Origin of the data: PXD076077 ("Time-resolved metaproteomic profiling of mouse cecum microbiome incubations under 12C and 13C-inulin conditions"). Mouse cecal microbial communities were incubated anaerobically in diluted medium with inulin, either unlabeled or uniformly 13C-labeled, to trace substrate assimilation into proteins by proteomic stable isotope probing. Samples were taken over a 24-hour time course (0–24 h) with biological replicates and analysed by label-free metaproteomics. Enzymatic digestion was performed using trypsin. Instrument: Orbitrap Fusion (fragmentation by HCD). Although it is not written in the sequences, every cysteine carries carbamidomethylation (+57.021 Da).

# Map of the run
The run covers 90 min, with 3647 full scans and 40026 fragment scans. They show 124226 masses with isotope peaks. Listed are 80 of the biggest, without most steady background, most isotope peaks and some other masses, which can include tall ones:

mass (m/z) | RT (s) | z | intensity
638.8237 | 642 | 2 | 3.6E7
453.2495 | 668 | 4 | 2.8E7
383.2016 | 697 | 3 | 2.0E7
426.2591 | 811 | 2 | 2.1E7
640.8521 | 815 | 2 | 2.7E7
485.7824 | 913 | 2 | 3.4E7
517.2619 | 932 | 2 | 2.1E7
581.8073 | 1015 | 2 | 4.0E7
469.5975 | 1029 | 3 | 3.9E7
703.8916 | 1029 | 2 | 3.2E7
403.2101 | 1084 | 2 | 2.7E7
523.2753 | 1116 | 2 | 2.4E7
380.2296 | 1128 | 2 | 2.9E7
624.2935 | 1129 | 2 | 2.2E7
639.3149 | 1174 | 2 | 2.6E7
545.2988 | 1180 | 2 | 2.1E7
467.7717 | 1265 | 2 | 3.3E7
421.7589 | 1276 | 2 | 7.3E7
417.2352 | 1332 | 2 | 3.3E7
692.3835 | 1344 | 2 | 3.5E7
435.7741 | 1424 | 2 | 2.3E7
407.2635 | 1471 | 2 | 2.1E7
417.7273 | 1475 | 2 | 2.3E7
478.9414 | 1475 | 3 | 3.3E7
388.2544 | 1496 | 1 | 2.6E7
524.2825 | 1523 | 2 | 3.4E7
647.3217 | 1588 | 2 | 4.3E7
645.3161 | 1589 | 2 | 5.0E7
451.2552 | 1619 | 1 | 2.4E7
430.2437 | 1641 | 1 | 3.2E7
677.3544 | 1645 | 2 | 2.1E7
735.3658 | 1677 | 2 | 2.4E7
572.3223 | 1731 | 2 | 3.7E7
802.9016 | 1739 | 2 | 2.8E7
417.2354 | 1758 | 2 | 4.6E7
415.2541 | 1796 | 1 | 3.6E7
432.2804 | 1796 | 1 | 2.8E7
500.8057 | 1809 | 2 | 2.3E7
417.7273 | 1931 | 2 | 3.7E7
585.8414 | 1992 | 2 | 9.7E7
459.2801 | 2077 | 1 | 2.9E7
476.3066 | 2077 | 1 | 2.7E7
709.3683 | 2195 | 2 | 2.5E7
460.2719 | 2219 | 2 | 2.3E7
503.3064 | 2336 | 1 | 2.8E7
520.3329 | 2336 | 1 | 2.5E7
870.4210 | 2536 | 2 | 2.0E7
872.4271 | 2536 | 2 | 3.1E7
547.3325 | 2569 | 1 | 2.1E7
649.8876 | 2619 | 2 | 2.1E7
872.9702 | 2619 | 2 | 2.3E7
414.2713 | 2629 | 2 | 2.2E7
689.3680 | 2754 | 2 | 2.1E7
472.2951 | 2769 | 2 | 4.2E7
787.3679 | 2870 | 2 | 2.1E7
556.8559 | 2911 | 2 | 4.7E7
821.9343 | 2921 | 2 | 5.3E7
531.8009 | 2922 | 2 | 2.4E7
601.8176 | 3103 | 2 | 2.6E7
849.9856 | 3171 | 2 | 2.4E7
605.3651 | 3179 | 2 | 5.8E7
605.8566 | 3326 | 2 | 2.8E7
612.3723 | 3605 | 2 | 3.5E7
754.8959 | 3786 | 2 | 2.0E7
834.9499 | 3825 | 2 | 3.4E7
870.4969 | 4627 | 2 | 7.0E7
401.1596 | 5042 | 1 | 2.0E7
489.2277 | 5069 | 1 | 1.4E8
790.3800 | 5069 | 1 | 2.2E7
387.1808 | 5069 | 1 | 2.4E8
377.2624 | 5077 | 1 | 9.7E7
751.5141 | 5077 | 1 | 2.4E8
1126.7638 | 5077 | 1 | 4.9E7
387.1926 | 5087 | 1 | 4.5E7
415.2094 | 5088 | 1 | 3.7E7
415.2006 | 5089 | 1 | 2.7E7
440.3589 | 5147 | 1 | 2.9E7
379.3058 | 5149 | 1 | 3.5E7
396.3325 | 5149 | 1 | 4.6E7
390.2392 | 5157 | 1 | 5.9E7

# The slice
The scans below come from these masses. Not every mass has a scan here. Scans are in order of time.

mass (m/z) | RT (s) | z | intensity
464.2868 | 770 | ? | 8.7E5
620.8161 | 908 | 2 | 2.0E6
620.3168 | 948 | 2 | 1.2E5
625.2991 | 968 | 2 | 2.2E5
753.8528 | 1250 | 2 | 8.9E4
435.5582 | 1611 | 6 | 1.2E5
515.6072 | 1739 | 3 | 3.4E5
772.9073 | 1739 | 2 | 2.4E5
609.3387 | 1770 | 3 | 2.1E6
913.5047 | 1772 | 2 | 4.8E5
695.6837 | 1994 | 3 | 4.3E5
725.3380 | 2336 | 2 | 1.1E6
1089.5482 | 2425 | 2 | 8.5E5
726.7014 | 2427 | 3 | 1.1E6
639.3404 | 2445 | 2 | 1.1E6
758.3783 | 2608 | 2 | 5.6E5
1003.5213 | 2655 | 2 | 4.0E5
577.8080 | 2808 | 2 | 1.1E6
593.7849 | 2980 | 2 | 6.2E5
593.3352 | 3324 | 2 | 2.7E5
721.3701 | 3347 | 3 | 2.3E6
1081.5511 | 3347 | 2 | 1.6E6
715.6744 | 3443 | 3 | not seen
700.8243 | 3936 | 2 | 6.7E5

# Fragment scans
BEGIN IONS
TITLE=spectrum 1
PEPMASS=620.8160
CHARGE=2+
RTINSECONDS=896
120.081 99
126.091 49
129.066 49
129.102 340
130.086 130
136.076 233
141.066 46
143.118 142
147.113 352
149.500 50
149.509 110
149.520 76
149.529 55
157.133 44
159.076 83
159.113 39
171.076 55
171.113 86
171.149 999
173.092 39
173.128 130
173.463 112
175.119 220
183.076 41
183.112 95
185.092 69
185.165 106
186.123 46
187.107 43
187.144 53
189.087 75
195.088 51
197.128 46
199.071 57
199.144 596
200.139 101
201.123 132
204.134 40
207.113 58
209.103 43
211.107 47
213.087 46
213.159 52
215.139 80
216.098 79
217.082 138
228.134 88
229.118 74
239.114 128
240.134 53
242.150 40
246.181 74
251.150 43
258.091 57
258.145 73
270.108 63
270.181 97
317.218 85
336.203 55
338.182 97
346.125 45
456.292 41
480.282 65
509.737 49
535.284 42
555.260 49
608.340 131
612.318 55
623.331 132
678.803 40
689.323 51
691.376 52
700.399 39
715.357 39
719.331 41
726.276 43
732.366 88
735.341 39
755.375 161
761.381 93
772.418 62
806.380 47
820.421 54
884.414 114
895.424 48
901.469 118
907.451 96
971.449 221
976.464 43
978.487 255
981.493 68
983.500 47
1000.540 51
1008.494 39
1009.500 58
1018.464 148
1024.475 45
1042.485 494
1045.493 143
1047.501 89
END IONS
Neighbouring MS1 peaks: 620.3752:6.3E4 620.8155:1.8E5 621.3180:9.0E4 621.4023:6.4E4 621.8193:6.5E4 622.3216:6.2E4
Ranking: {"VVASEM[Oxidation]GAYAVK": "99%"}
Interpreted peaks: 147.11 y1; 246.18 y2; 317.22 y3; 480.28 y4; 608.34 y6; 755.38 y7; 884.41 y8; 971.45 y9; 1042.49 y10; 199.14 b2; 270.18 b3; 129.10 y1-H2O; 130.09 y1-NH3; 691.38 y7-CH4SO; 820.42 y8-CH4SO; 907.45 y9-CH4SO; 978.49 y10-CH4SO; 1024.48 y10-H2O; 171.15 a2; 240.13 internal-VAS-H2O; 258.15 internal-VAS; 136.08 Y immonium

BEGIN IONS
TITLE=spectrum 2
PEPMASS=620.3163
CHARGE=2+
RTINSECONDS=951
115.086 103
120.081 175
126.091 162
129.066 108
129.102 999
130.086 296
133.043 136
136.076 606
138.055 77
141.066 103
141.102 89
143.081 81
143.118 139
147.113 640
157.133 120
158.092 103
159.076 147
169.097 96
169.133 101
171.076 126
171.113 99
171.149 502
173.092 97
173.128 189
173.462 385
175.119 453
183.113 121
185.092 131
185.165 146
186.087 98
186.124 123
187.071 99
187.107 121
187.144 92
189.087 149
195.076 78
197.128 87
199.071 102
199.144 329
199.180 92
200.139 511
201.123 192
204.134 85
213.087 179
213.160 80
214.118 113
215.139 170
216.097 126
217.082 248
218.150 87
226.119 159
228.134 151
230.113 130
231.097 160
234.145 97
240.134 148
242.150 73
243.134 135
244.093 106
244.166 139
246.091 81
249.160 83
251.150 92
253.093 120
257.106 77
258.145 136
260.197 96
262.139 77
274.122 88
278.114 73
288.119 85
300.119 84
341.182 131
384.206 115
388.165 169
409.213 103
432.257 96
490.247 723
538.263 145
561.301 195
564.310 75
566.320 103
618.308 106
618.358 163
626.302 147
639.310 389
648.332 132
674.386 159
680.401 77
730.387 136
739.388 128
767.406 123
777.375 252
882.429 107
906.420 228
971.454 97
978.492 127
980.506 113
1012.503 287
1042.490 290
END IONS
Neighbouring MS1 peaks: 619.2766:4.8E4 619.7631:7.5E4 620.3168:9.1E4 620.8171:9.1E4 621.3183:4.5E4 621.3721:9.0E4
Ranking: {"NICLLGHGGNGK": "99%"}
Interpreted peaks: 147.11 y1; 204.13 y2; 626.30 y7; 739.39 y8; 1012.50 y10; 228.13 b2; 388.17 b3; 129.10 y1-H2O; 130.09 y1-NH3; 186.12 y2-H2O; 187.11 y2-NH3; 538.26 b11-H2O²⁺; 200.14 a2; 133.04 C(cam) immonium

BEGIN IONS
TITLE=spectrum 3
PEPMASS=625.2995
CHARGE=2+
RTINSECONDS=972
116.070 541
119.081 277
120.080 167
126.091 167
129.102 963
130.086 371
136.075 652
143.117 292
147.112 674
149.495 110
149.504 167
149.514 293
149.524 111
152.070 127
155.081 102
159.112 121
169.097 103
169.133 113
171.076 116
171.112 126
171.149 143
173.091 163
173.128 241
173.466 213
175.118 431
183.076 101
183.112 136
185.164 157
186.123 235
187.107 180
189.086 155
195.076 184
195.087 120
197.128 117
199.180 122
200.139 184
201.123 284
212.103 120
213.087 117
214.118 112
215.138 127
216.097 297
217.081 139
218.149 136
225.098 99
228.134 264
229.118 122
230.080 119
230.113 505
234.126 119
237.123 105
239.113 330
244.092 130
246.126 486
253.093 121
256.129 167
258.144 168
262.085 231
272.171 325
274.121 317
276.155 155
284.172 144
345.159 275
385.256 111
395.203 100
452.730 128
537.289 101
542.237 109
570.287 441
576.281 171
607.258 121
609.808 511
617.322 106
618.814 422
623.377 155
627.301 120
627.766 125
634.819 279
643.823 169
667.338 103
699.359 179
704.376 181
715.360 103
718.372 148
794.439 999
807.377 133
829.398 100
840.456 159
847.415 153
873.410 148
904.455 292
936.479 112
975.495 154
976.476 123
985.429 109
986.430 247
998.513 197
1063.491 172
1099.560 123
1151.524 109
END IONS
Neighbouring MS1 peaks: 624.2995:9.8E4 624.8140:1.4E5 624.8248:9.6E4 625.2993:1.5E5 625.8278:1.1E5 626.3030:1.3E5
Ranking: {"VSSEETEEALR": "90%"}
Interpreted peaks: 175.12 y1; 617.32 y5; 718.37 y6; 847.42 y7; 1063.49 y9; 187.11 b2; 829.40 y7-H2O; 169.10 b2-H2O; 256.13 b3-H2O; 159.11 a2

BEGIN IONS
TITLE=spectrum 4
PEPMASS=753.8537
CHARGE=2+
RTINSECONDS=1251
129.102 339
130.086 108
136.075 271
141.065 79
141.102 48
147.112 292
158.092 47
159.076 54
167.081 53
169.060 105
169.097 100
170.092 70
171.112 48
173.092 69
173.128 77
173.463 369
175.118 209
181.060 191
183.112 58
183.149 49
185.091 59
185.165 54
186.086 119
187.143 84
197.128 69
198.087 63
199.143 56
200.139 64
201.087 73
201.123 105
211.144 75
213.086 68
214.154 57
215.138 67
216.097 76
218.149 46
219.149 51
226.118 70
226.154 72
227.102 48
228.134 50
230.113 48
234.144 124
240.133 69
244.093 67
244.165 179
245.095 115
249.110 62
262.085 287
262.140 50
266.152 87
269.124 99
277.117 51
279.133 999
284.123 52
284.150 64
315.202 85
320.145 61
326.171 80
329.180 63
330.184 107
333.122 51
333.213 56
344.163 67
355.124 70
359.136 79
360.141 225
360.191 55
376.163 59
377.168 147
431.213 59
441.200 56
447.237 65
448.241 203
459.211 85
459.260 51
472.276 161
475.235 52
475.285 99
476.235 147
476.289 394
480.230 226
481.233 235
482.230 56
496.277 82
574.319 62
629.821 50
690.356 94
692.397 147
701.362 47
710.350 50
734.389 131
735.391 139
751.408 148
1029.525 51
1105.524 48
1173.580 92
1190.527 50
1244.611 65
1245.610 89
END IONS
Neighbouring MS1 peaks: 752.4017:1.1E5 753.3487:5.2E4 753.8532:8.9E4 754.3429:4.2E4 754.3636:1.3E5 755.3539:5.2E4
Ranking: {"NM[Oxidation]AGSSSYPVYVSK at M+1": "99%"}
Interpreted peaks: 147.11 y1; 234.14 y2; 333.21 y3; 496.28 y4; 692.40 y6; 1029.53 y9; 1173.58 y11; 1244.61 y12; 262.09 b2; 333.12 b3; 129.10 y1-H2O; 130.09 y1-NH3; 315.20 y3-H2O; 198.09 b2-CH4SO; 269.12 b3-CH4SO; 136.08 Y immonium; 1245.61 y12 13C

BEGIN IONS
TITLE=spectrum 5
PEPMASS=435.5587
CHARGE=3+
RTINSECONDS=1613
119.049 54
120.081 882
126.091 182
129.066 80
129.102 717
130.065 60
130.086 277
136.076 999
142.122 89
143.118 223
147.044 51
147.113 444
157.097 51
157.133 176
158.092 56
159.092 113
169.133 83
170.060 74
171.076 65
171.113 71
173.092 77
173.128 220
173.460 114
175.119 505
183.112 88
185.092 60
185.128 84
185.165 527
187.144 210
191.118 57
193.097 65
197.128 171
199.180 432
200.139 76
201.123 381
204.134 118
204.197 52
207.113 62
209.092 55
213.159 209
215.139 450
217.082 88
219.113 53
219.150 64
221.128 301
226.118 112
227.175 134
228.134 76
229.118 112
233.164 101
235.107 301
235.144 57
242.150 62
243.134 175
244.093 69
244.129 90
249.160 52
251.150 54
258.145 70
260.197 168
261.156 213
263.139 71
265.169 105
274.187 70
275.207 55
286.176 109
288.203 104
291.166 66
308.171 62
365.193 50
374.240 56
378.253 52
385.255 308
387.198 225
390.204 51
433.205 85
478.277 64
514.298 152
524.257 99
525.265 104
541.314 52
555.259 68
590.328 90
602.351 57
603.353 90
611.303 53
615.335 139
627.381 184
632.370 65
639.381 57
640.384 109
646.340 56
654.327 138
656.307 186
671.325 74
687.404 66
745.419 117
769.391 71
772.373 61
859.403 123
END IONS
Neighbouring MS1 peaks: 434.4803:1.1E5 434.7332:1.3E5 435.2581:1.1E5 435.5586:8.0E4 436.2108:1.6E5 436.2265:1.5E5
Ranking: {"LTDLSTFHPDR at M+3": "90%"}
Interpreted peaks: 175.12 y1; 387.20 y3; 524.26 y4; 671.33 y5; 772.37 y6; 859.40 y7; 215.14 b2; 158.09 y1-NH3; 197.13 b2-H2O; 187.14 a2; 120.08 F immonium; 525.27 y4 13C

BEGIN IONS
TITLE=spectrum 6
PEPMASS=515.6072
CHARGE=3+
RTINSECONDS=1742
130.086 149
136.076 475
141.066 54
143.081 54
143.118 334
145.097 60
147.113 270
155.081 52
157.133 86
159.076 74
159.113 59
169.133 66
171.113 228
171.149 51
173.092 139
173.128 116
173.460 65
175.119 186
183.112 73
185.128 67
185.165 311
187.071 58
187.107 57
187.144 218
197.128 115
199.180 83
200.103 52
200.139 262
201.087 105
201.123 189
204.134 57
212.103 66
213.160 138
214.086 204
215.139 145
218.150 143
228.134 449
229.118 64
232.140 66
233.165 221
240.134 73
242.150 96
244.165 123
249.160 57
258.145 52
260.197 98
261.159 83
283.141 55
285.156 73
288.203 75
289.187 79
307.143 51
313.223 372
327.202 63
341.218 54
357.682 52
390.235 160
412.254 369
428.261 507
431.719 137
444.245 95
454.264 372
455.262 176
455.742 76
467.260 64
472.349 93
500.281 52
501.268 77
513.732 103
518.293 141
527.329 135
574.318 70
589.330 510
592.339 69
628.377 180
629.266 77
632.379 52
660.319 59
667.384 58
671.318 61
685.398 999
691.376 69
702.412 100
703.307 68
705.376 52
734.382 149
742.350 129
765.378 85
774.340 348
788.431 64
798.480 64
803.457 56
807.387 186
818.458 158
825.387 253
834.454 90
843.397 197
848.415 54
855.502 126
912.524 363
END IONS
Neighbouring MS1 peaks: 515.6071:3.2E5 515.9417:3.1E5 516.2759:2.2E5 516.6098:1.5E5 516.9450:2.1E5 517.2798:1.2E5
Ranking: {"IGYHEAATIAQTAAK": "99%"}
Interpreted peaks: 147.11 y1; 218.15 y2; 289.19 y3; 145.10 y3²⁺; 390.24 y4; 518.29 y5; 589.33 y6; 702.41 y7; 803.46 y8; 171.11 b2; 671.32 b6; 742.35 b7; 843.40 b8; 130.09 y1-NH3; 200.14 y2-H2O; 201.12 y2-NH3; 187.11 y4-NH3²⁺; 500.28 y5-H2O; 501.27 y5-NH3; 825.39 b8-H2O; 143.12 a2; 136.08 Y immonium

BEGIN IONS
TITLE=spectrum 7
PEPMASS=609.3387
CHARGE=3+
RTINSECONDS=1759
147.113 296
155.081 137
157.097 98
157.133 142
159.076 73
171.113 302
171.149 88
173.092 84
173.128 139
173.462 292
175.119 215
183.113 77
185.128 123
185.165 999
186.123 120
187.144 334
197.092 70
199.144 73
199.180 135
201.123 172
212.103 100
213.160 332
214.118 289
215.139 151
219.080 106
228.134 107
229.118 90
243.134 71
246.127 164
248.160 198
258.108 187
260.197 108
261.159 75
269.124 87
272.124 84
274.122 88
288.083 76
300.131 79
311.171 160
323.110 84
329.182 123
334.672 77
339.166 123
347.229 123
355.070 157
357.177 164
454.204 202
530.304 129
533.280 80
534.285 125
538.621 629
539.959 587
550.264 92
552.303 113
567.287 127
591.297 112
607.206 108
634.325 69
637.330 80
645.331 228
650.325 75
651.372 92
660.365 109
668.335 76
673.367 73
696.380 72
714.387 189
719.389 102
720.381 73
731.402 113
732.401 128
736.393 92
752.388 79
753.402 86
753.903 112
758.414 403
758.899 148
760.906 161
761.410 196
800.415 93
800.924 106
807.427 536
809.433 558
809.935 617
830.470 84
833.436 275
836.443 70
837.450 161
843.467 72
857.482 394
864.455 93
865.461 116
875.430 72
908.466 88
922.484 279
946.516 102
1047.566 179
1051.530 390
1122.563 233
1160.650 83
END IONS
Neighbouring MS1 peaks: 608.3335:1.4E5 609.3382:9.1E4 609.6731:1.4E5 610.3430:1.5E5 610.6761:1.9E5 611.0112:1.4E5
Ranking: {"LVPGNGQITINKEDVTK": "99%"}
Interpreted peaks: 147.11 y1; 248.16 y2; 347.23 y3; 591.30 y5; 719.39 y6; 833.44 y7; 946.52 y8; 1047.57 y9; 1160.65 y10; 673.37 y12²⁺; 758.90 y14²⁺; 807.43 y15²⁺; 538.62 y15³⁺; 213.16 b2; 185.17 a2; 269.12 internal-PGN; 300.13 internal-NGQ; 311.17 internal-TIN-H2O; 329.18 internal-TIN; 454.20 internal-PGNGQ; 567.29 internal-PGNGQI

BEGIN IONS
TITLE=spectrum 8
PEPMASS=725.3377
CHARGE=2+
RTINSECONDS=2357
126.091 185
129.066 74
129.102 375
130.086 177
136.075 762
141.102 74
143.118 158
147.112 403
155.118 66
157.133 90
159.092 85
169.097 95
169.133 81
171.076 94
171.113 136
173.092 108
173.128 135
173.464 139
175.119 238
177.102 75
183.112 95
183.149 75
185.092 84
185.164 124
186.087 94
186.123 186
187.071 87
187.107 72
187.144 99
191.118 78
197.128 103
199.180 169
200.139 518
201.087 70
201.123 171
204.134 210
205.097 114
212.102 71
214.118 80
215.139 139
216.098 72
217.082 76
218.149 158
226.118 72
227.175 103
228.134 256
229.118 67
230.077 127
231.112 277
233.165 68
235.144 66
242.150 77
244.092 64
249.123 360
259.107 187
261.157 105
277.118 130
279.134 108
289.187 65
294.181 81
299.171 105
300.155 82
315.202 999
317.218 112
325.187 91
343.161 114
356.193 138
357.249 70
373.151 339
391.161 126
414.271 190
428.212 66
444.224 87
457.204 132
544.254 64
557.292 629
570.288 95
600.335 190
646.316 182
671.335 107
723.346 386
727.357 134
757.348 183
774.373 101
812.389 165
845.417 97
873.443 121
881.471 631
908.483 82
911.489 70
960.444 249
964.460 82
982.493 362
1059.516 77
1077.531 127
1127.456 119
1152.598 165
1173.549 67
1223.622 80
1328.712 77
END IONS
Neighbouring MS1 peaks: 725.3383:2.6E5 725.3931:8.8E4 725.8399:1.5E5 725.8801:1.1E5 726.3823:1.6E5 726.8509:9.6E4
Ranking: {"EFNVDNMGEVPAK": "99%"}
Interpreted peaks: 147.11 y1; 218.15 y2; 315.20 y3; 414.27 y4; 600.34 y6; 845.42 y8; 960.44 y9; 1059.52 y10; 1173.55 y11; 277.12 b2; 391.16 b3; 129.10 y1-H2O; 130.09 y1-NH3; 200.14 y2-H2O; 201.12 y2-NH3; 259.11 b2-H2O; 373.15 b3-H2O; 249.12 a2

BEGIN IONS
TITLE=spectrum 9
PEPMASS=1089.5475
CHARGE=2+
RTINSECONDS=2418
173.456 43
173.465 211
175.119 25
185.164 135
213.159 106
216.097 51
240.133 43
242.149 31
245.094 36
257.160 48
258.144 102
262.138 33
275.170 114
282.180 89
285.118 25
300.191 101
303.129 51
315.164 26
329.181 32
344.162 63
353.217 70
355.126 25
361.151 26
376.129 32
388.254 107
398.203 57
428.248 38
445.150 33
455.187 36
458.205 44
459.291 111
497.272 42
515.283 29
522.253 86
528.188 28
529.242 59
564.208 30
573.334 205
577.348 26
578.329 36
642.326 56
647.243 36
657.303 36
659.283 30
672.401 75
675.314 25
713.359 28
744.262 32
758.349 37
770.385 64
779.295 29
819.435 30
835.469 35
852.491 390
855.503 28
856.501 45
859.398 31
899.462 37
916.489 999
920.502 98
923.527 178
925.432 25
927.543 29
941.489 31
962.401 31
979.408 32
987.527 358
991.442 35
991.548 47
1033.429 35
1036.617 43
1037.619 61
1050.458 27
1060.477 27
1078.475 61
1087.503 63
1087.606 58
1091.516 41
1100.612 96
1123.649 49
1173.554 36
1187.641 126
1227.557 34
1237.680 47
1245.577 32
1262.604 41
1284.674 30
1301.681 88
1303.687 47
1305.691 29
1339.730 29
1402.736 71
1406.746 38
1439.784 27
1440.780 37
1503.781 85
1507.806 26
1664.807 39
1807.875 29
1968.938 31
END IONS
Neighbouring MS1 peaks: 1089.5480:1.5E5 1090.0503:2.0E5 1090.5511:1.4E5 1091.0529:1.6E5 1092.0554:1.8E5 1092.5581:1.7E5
Ranking: {"IVSAGSCTTNSLAPM[Oxidation]VNALQK": "99%"}
Interpreted peaks: 275.17 y2; 388.25 y3; 459.29 y4; 573.33 y5; 672.40 y6; 819.44 y7; 916.49 y8; 987.53 y9; 1100.61 y10; 1187.64 y11; 1301.68 y12; 1402.74 y13; 1503.78 y14; 1807.88 y17; 213.16 b2; 300.19 b3; 428.25 b5; 515.28 b6; 675.31 b7; 991.44 b10; 1078.48 b11; 1262.60 b13; 257.16 y2-H2O; 258.14 y2-NH3; 852.49 y8-CH4SO; 899.46 y8-NH3; 923.53 y9-CH4SO; 1036.62 y10-CH4SO; 1123.65 y11-CH4SO; 1237.68 y12-CH4SO; 1439.78 y14-CH4SO; 282.18 b3-H2O; 353.22 b4-H2O; 497.27 b6-H2O; 657.30 b7-H2O; 758.35 b8-H2O; 859.40 b9-H2O; 1060.48 b11-H2O; 1173.55 b12-H2O; 1245.58 b13-NH3; 185.16 a2; 216.10 internal-TN; 242.15 internal-LQ; 245.09 internal-PM[Oxidation]; 285.12 internal-TNS-H2O; 303.13 internal-TNS; 315.16 internal-NSL; 344.16 internal-PM[Oxidation]V; 361.15 internal-M[Oxidation]VN; 376.13 internal-AGSC; 458.21 internal-PM[Oxidation]VN; 529.24 internal-PM[Oxidation]VNA; 642.33 internal-PM[Oxidation]VNAL; 1440.78 y14-CH4SO 13C

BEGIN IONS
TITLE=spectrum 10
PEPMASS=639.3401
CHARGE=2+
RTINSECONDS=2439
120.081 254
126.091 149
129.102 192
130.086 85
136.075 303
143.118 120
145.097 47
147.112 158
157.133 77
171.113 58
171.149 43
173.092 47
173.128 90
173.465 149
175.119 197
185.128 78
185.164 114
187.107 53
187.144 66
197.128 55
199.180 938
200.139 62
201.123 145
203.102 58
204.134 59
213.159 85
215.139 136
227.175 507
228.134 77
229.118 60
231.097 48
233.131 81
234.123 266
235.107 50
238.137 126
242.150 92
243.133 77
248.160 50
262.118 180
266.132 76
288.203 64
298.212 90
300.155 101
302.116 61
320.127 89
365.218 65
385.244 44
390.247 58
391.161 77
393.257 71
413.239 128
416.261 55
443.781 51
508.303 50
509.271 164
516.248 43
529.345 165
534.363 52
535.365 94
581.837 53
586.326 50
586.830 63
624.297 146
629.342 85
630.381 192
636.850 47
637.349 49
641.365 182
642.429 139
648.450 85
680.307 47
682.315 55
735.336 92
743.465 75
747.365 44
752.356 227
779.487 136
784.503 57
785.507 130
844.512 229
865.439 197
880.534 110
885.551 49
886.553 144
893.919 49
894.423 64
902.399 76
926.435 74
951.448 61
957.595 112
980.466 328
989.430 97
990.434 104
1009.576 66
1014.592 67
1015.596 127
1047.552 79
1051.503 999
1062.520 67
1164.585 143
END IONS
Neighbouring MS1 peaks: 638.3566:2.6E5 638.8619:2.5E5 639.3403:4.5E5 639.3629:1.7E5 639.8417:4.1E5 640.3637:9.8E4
Ranking: {"ILADIQDGSFAK": "99%"}
Interpreted peaks: 147.11 y1; 365.22 y3; 509.27 y5; 624.30 y6; 752.36 y7; 865.44 y8; 980.47 y9; 1051.50 y10; 1164.59 y11; 227.18 b2; 298.21 b3; 413.24 b4; 129.10 y1-H2O; 130.09 y1-NH3; 200.14 y2-H2O; 201.12 y2-NH3; 735.34 y7-NH3; 637.35 b6-NH3; 199.18 a2; 385.24 a4; 300.16 internal-LAD; 120.08 F immonium

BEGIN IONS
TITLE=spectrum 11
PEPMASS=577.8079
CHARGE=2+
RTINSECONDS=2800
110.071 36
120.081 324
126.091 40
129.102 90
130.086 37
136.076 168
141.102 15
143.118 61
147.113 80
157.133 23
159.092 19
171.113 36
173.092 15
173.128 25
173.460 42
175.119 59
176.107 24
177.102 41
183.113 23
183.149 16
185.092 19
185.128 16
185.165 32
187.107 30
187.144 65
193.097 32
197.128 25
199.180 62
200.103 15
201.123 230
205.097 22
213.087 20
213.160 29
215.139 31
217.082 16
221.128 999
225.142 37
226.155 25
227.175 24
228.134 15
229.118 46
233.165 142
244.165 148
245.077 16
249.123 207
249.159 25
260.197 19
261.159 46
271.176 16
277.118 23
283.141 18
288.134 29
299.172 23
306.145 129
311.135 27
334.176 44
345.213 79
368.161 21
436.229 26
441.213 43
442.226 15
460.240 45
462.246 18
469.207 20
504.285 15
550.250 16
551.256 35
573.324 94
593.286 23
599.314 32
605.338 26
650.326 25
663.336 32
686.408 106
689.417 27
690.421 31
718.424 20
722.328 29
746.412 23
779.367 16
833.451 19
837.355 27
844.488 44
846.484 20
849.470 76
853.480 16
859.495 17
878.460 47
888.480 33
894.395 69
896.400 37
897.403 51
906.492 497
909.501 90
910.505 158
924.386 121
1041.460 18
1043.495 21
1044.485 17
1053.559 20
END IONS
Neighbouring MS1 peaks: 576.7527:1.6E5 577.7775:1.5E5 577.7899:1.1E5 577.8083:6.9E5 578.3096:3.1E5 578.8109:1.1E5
Ranking: {"TFGYILDTPK": "99%"}
Interpreted peaks: 147.11 y1; 244.17 y2; 345.21 y3; 460.24 y4; 573.32 y5; 686.41 y6; 849.47 y7; 906.49 y8; 1053.56 y9; 249.12 b2; 306.15 b3; 469.21 b4; 129.10 y1-H2O; 130.09 y1-NH3; 226.16 y2-H2O; 442.23 y4-H2O; 888.48 y8-H2O; 288.13 b3-H2O; 221.13 a2; 441.21 a4; 177.10 internal-FG-CO; 199.18 internal-IL-CO; 201.12 internal-LD-CO; 205.10 internal-FG; 217.08 internal-DT; 227.18 internal-IL; 229.12 internal-LD; 334.18 internal-GYI; 368.16 internal-FGY; 120.08 F immonium; 136.08 Y immonium

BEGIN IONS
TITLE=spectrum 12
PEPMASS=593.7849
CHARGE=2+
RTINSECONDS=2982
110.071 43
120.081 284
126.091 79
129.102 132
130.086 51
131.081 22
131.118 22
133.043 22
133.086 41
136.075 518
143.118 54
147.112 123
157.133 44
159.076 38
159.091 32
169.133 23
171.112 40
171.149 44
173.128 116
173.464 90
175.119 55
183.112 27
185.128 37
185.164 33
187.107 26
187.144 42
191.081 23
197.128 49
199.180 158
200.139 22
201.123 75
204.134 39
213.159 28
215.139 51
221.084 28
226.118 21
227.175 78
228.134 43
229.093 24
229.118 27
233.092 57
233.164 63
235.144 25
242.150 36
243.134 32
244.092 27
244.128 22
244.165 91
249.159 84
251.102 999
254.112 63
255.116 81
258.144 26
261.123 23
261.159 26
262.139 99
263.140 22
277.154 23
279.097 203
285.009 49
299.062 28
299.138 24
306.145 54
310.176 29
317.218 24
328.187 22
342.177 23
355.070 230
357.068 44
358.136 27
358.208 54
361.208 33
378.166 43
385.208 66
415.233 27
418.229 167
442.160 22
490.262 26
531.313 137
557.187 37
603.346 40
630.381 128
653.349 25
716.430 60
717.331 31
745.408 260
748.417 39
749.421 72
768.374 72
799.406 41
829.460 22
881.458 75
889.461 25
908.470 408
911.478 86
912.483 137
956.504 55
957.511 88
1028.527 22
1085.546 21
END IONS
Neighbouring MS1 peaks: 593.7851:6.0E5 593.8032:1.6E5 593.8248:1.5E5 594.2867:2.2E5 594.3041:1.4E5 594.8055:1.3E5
Ranking: {"DYYDVLGVDK": "99%"}
Interpreted peaks: 147.11 y1; 262.14 y2; 361.21 y3; 418.23 y4; 531.31 y5; 630.38 y6; 745.41 y7; 908.47 y8; 279.10 b2; 442.16 b3; 557.19 b4; 129.10 y1-H2O; 130.09 y1-NH3; 244.13 y2-H2O; 251.10 a2; 143.12 internal-LG-CO; 171.11 internal-LG; 185.16 internal-VL-CO; 213.16 internal-VL; 328.19 internal-DVL; 378.17 internal-YDV; 385.21 internal-DVLG; 136.08 Y immonium

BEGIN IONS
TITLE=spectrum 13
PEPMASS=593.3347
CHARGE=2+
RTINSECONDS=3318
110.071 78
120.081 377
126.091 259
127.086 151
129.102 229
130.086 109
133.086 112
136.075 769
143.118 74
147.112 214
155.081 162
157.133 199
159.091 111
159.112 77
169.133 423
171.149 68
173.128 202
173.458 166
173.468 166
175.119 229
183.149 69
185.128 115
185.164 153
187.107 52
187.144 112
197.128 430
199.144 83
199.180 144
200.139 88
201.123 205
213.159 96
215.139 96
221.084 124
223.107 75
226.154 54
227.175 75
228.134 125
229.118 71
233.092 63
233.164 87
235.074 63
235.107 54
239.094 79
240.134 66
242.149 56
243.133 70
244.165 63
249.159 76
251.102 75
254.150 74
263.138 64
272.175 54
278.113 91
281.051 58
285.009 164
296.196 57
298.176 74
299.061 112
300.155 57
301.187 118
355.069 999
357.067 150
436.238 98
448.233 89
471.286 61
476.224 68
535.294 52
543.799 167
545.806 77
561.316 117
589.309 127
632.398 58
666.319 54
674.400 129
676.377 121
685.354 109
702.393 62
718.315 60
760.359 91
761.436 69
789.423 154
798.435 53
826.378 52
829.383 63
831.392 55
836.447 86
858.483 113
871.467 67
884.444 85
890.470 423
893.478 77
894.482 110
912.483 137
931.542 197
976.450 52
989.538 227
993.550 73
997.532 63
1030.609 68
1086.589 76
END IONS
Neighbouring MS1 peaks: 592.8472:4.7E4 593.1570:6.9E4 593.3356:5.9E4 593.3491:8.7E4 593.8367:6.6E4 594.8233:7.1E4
Ranking: {"VPVTSLIWDR": "99%"}
Interpreted peaks: 175.12 y1; 476.22 y3; 589.31 y4; 702.39 y5; 789.42 y6; 890.47 y7; 989.54 y8; 1086.59 y9; 543.80 y9²⁺; 197.13 b2; 296.20 b3; 169.13 a2; 298.18 internal-PVT; 159.09 W immonium

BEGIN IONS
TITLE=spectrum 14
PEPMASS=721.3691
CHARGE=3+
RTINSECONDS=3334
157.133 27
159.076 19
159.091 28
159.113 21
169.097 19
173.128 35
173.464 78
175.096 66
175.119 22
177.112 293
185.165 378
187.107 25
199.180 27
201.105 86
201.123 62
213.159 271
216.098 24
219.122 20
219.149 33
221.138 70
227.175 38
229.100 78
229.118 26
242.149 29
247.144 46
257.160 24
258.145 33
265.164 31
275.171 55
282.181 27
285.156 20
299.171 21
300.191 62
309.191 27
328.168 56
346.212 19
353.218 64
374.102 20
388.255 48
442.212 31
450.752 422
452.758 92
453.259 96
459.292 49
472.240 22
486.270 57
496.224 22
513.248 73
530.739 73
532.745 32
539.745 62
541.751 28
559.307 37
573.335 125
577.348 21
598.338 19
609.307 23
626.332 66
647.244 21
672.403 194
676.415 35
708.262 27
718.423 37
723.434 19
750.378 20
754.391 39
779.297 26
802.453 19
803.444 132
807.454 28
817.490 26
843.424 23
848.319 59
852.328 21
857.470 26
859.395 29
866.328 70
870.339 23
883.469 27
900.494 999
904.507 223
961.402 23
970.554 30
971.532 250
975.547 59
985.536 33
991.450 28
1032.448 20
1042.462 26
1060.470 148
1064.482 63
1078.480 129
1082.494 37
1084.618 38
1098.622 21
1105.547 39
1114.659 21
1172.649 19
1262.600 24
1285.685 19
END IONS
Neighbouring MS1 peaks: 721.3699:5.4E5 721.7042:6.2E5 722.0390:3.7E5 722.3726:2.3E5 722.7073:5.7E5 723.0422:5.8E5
Relative to scan 9, the neutral mass is about 15.99 Da lighter. Recurring here: scan 9's b10, b11, b13, y2, y3, y4, y5 and y6. Shifted by that mass: scan 9's y7 to 803.44, y8 to 900.49, y9 to 971.53, y10 to 1084.62, y12 to 1285.69.
Ranking: {"IVSAGSCTTNSLAPMVNALQK": "99%"}
Interpreted peaks: 275.17 y2; 388.26 y3; 459.29 y4; 573.34 y5; 672.40 y6; 803.44 y7; 900.49 y8; 450.75 y8²⁺; 971.53 y9; 486.27 y9²⁺; 1084.62 y10; 1285.69 y12; 213.16 b2; 300.19 b3; 991.45 b10; 1078.48 b11; 1262.60 b13; 257.16 y2-H2O; 258.15 y2-NH3; 883.47 y8-NH3; 282.18 b3-H2O; 353.22 b4-H2O; 859.40 b9-H2O; 1060.47 b11-H2O; 185.17 a2; 159.08 internal-SA; 159.11 internal-VS-CO; 169.10 internal-AP; 173.13 internal-SL-CO; 187.11 internal-VS; 201.11 internal-PM-CO; 201.12 internal-SL; 216.10 internal-TN; 229.10 internal-PM; 242.15 internal-LQ; 285.16 internal-VNA; 299.17 internal-NAL; 328.17 internal-PMV; 442.21 internal-PMVN; 513.25 internal-PMVNA; 626.33 internal-PMVNAL

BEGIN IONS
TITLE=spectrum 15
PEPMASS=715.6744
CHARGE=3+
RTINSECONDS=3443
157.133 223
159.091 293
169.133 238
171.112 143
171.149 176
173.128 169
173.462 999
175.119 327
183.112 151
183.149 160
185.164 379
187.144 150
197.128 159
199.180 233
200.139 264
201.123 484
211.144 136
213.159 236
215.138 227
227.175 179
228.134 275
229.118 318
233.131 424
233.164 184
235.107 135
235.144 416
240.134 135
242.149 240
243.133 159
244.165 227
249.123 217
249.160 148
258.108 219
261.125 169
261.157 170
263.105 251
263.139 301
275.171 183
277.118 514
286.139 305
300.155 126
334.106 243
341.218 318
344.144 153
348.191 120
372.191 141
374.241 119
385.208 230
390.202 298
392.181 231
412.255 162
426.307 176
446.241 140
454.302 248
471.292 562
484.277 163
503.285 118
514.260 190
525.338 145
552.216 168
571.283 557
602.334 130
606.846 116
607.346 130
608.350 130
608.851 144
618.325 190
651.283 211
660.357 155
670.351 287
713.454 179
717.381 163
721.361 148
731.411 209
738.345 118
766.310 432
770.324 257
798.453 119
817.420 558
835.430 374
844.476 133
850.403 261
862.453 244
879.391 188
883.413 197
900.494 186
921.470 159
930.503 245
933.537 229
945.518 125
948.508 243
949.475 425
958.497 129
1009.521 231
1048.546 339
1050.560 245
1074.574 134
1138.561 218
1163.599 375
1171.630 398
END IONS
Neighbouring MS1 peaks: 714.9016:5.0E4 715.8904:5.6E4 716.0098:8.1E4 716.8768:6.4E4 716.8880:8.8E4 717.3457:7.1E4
Ranking: {"HADNNVDIQEFMIM[Oxidation]PVGAK": "85%"}
Interpreted peaks: 275.17 y3; 374.24 y4; 471.29 y5; 618.33 y6; 731.41 y7; 862.45 y8; 1009.52 y9; 1138.56 y10; 552.22 b5; 651.28 b6; 766.31 b7; 879.39 b8; 200.14 y2-H2O; 201.12 y2-NH3; 798.45 y8-CH4SO; 945.52 y9-CH4SO

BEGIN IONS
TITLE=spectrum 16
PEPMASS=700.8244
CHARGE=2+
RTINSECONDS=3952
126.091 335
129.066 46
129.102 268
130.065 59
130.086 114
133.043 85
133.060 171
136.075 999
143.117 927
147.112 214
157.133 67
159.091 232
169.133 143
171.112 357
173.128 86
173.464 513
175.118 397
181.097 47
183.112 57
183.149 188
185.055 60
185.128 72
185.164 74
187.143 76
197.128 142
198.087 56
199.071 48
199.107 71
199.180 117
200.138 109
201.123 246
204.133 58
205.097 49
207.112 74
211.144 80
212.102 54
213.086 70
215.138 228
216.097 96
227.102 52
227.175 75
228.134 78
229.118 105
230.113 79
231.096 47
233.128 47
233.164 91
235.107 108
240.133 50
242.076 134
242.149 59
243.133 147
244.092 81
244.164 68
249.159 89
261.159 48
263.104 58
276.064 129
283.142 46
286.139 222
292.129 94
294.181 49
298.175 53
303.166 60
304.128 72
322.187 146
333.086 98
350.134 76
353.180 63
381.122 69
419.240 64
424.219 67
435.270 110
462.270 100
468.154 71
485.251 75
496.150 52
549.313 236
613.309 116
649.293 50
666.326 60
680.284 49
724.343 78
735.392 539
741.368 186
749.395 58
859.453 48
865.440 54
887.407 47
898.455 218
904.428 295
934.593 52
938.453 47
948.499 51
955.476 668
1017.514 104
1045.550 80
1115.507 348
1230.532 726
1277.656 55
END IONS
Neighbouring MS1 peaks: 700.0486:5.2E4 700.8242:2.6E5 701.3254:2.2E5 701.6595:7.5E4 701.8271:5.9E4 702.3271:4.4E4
Ranking: {"AVDCGYWNLFR": "99%"}
Interpreted peaks: 175.12 y1; 322.19 y2; 435.27 y3; 549.31 y4; 735.39 y5; 898.46 y6; 955.48 y7; 1115.51 y8; 1230.53 y9; 171.11 b2; 286.14 b3; 938.45 y7-NH3; 143.12 a2; 200.14 internal-NL-CO; 228.13 internal-NL; 233.16 internal-LF-CO; 261.16 internal-LF; 276.06 internal-DC; 333.09 internal-DCG; 381.12 internal-CGY; 496.15 internal-DCGY; 133.04 C(cam) immonium; 136.08 Y immonium; 159.09 W immonium

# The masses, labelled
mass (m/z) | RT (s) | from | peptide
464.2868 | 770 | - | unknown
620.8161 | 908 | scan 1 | VVASEM[Oxidation]GAYAVK
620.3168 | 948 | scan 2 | NICLLGHGGNGK
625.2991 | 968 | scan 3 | VSSEETEEALR
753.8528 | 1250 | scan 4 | NM[Oxidation]AGSSSYPVYVSK at M+1
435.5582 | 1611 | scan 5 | LTDLSTFHPDR at M+3
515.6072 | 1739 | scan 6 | IGYHEAATIAQTAAK
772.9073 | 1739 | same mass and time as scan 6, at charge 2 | IGYHEAATIAQTAAK
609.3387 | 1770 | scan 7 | LVPGNGQITINKEDVTK
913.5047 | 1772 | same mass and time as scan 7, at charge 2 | LVPGNGQITINKEDVTK
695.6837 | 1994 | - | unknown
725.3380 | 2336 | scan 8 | EFNVDNMGEVPAK
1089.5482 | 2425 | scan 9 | IVSAGSCTTNSLAPM[Oxidation]VNALQK
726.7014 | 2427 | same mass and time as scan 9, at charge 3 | IVSAGSCTTNSLAPM[Oxidation]VNALQK
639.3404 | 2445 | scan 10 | ILADIQDGSFAK
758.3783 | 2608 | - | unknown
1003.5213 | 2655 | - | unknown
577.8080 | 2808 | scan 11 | TFGYILDTPK
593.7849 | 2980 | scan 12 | DYYDVLGVDK
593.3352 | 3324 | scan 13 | VPVTSLIWDR
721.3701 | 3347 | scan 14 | IVSAGSCTTNSLAPMVNALQK
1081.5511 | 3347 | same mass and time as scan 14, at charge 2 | IVSAGSCTTNSLAPMVNALQK
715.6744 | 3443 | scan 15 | HADNNVDIQEFMIM[Oxidation]PVGAK
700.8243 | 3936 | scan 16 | AVDCGYWNLFR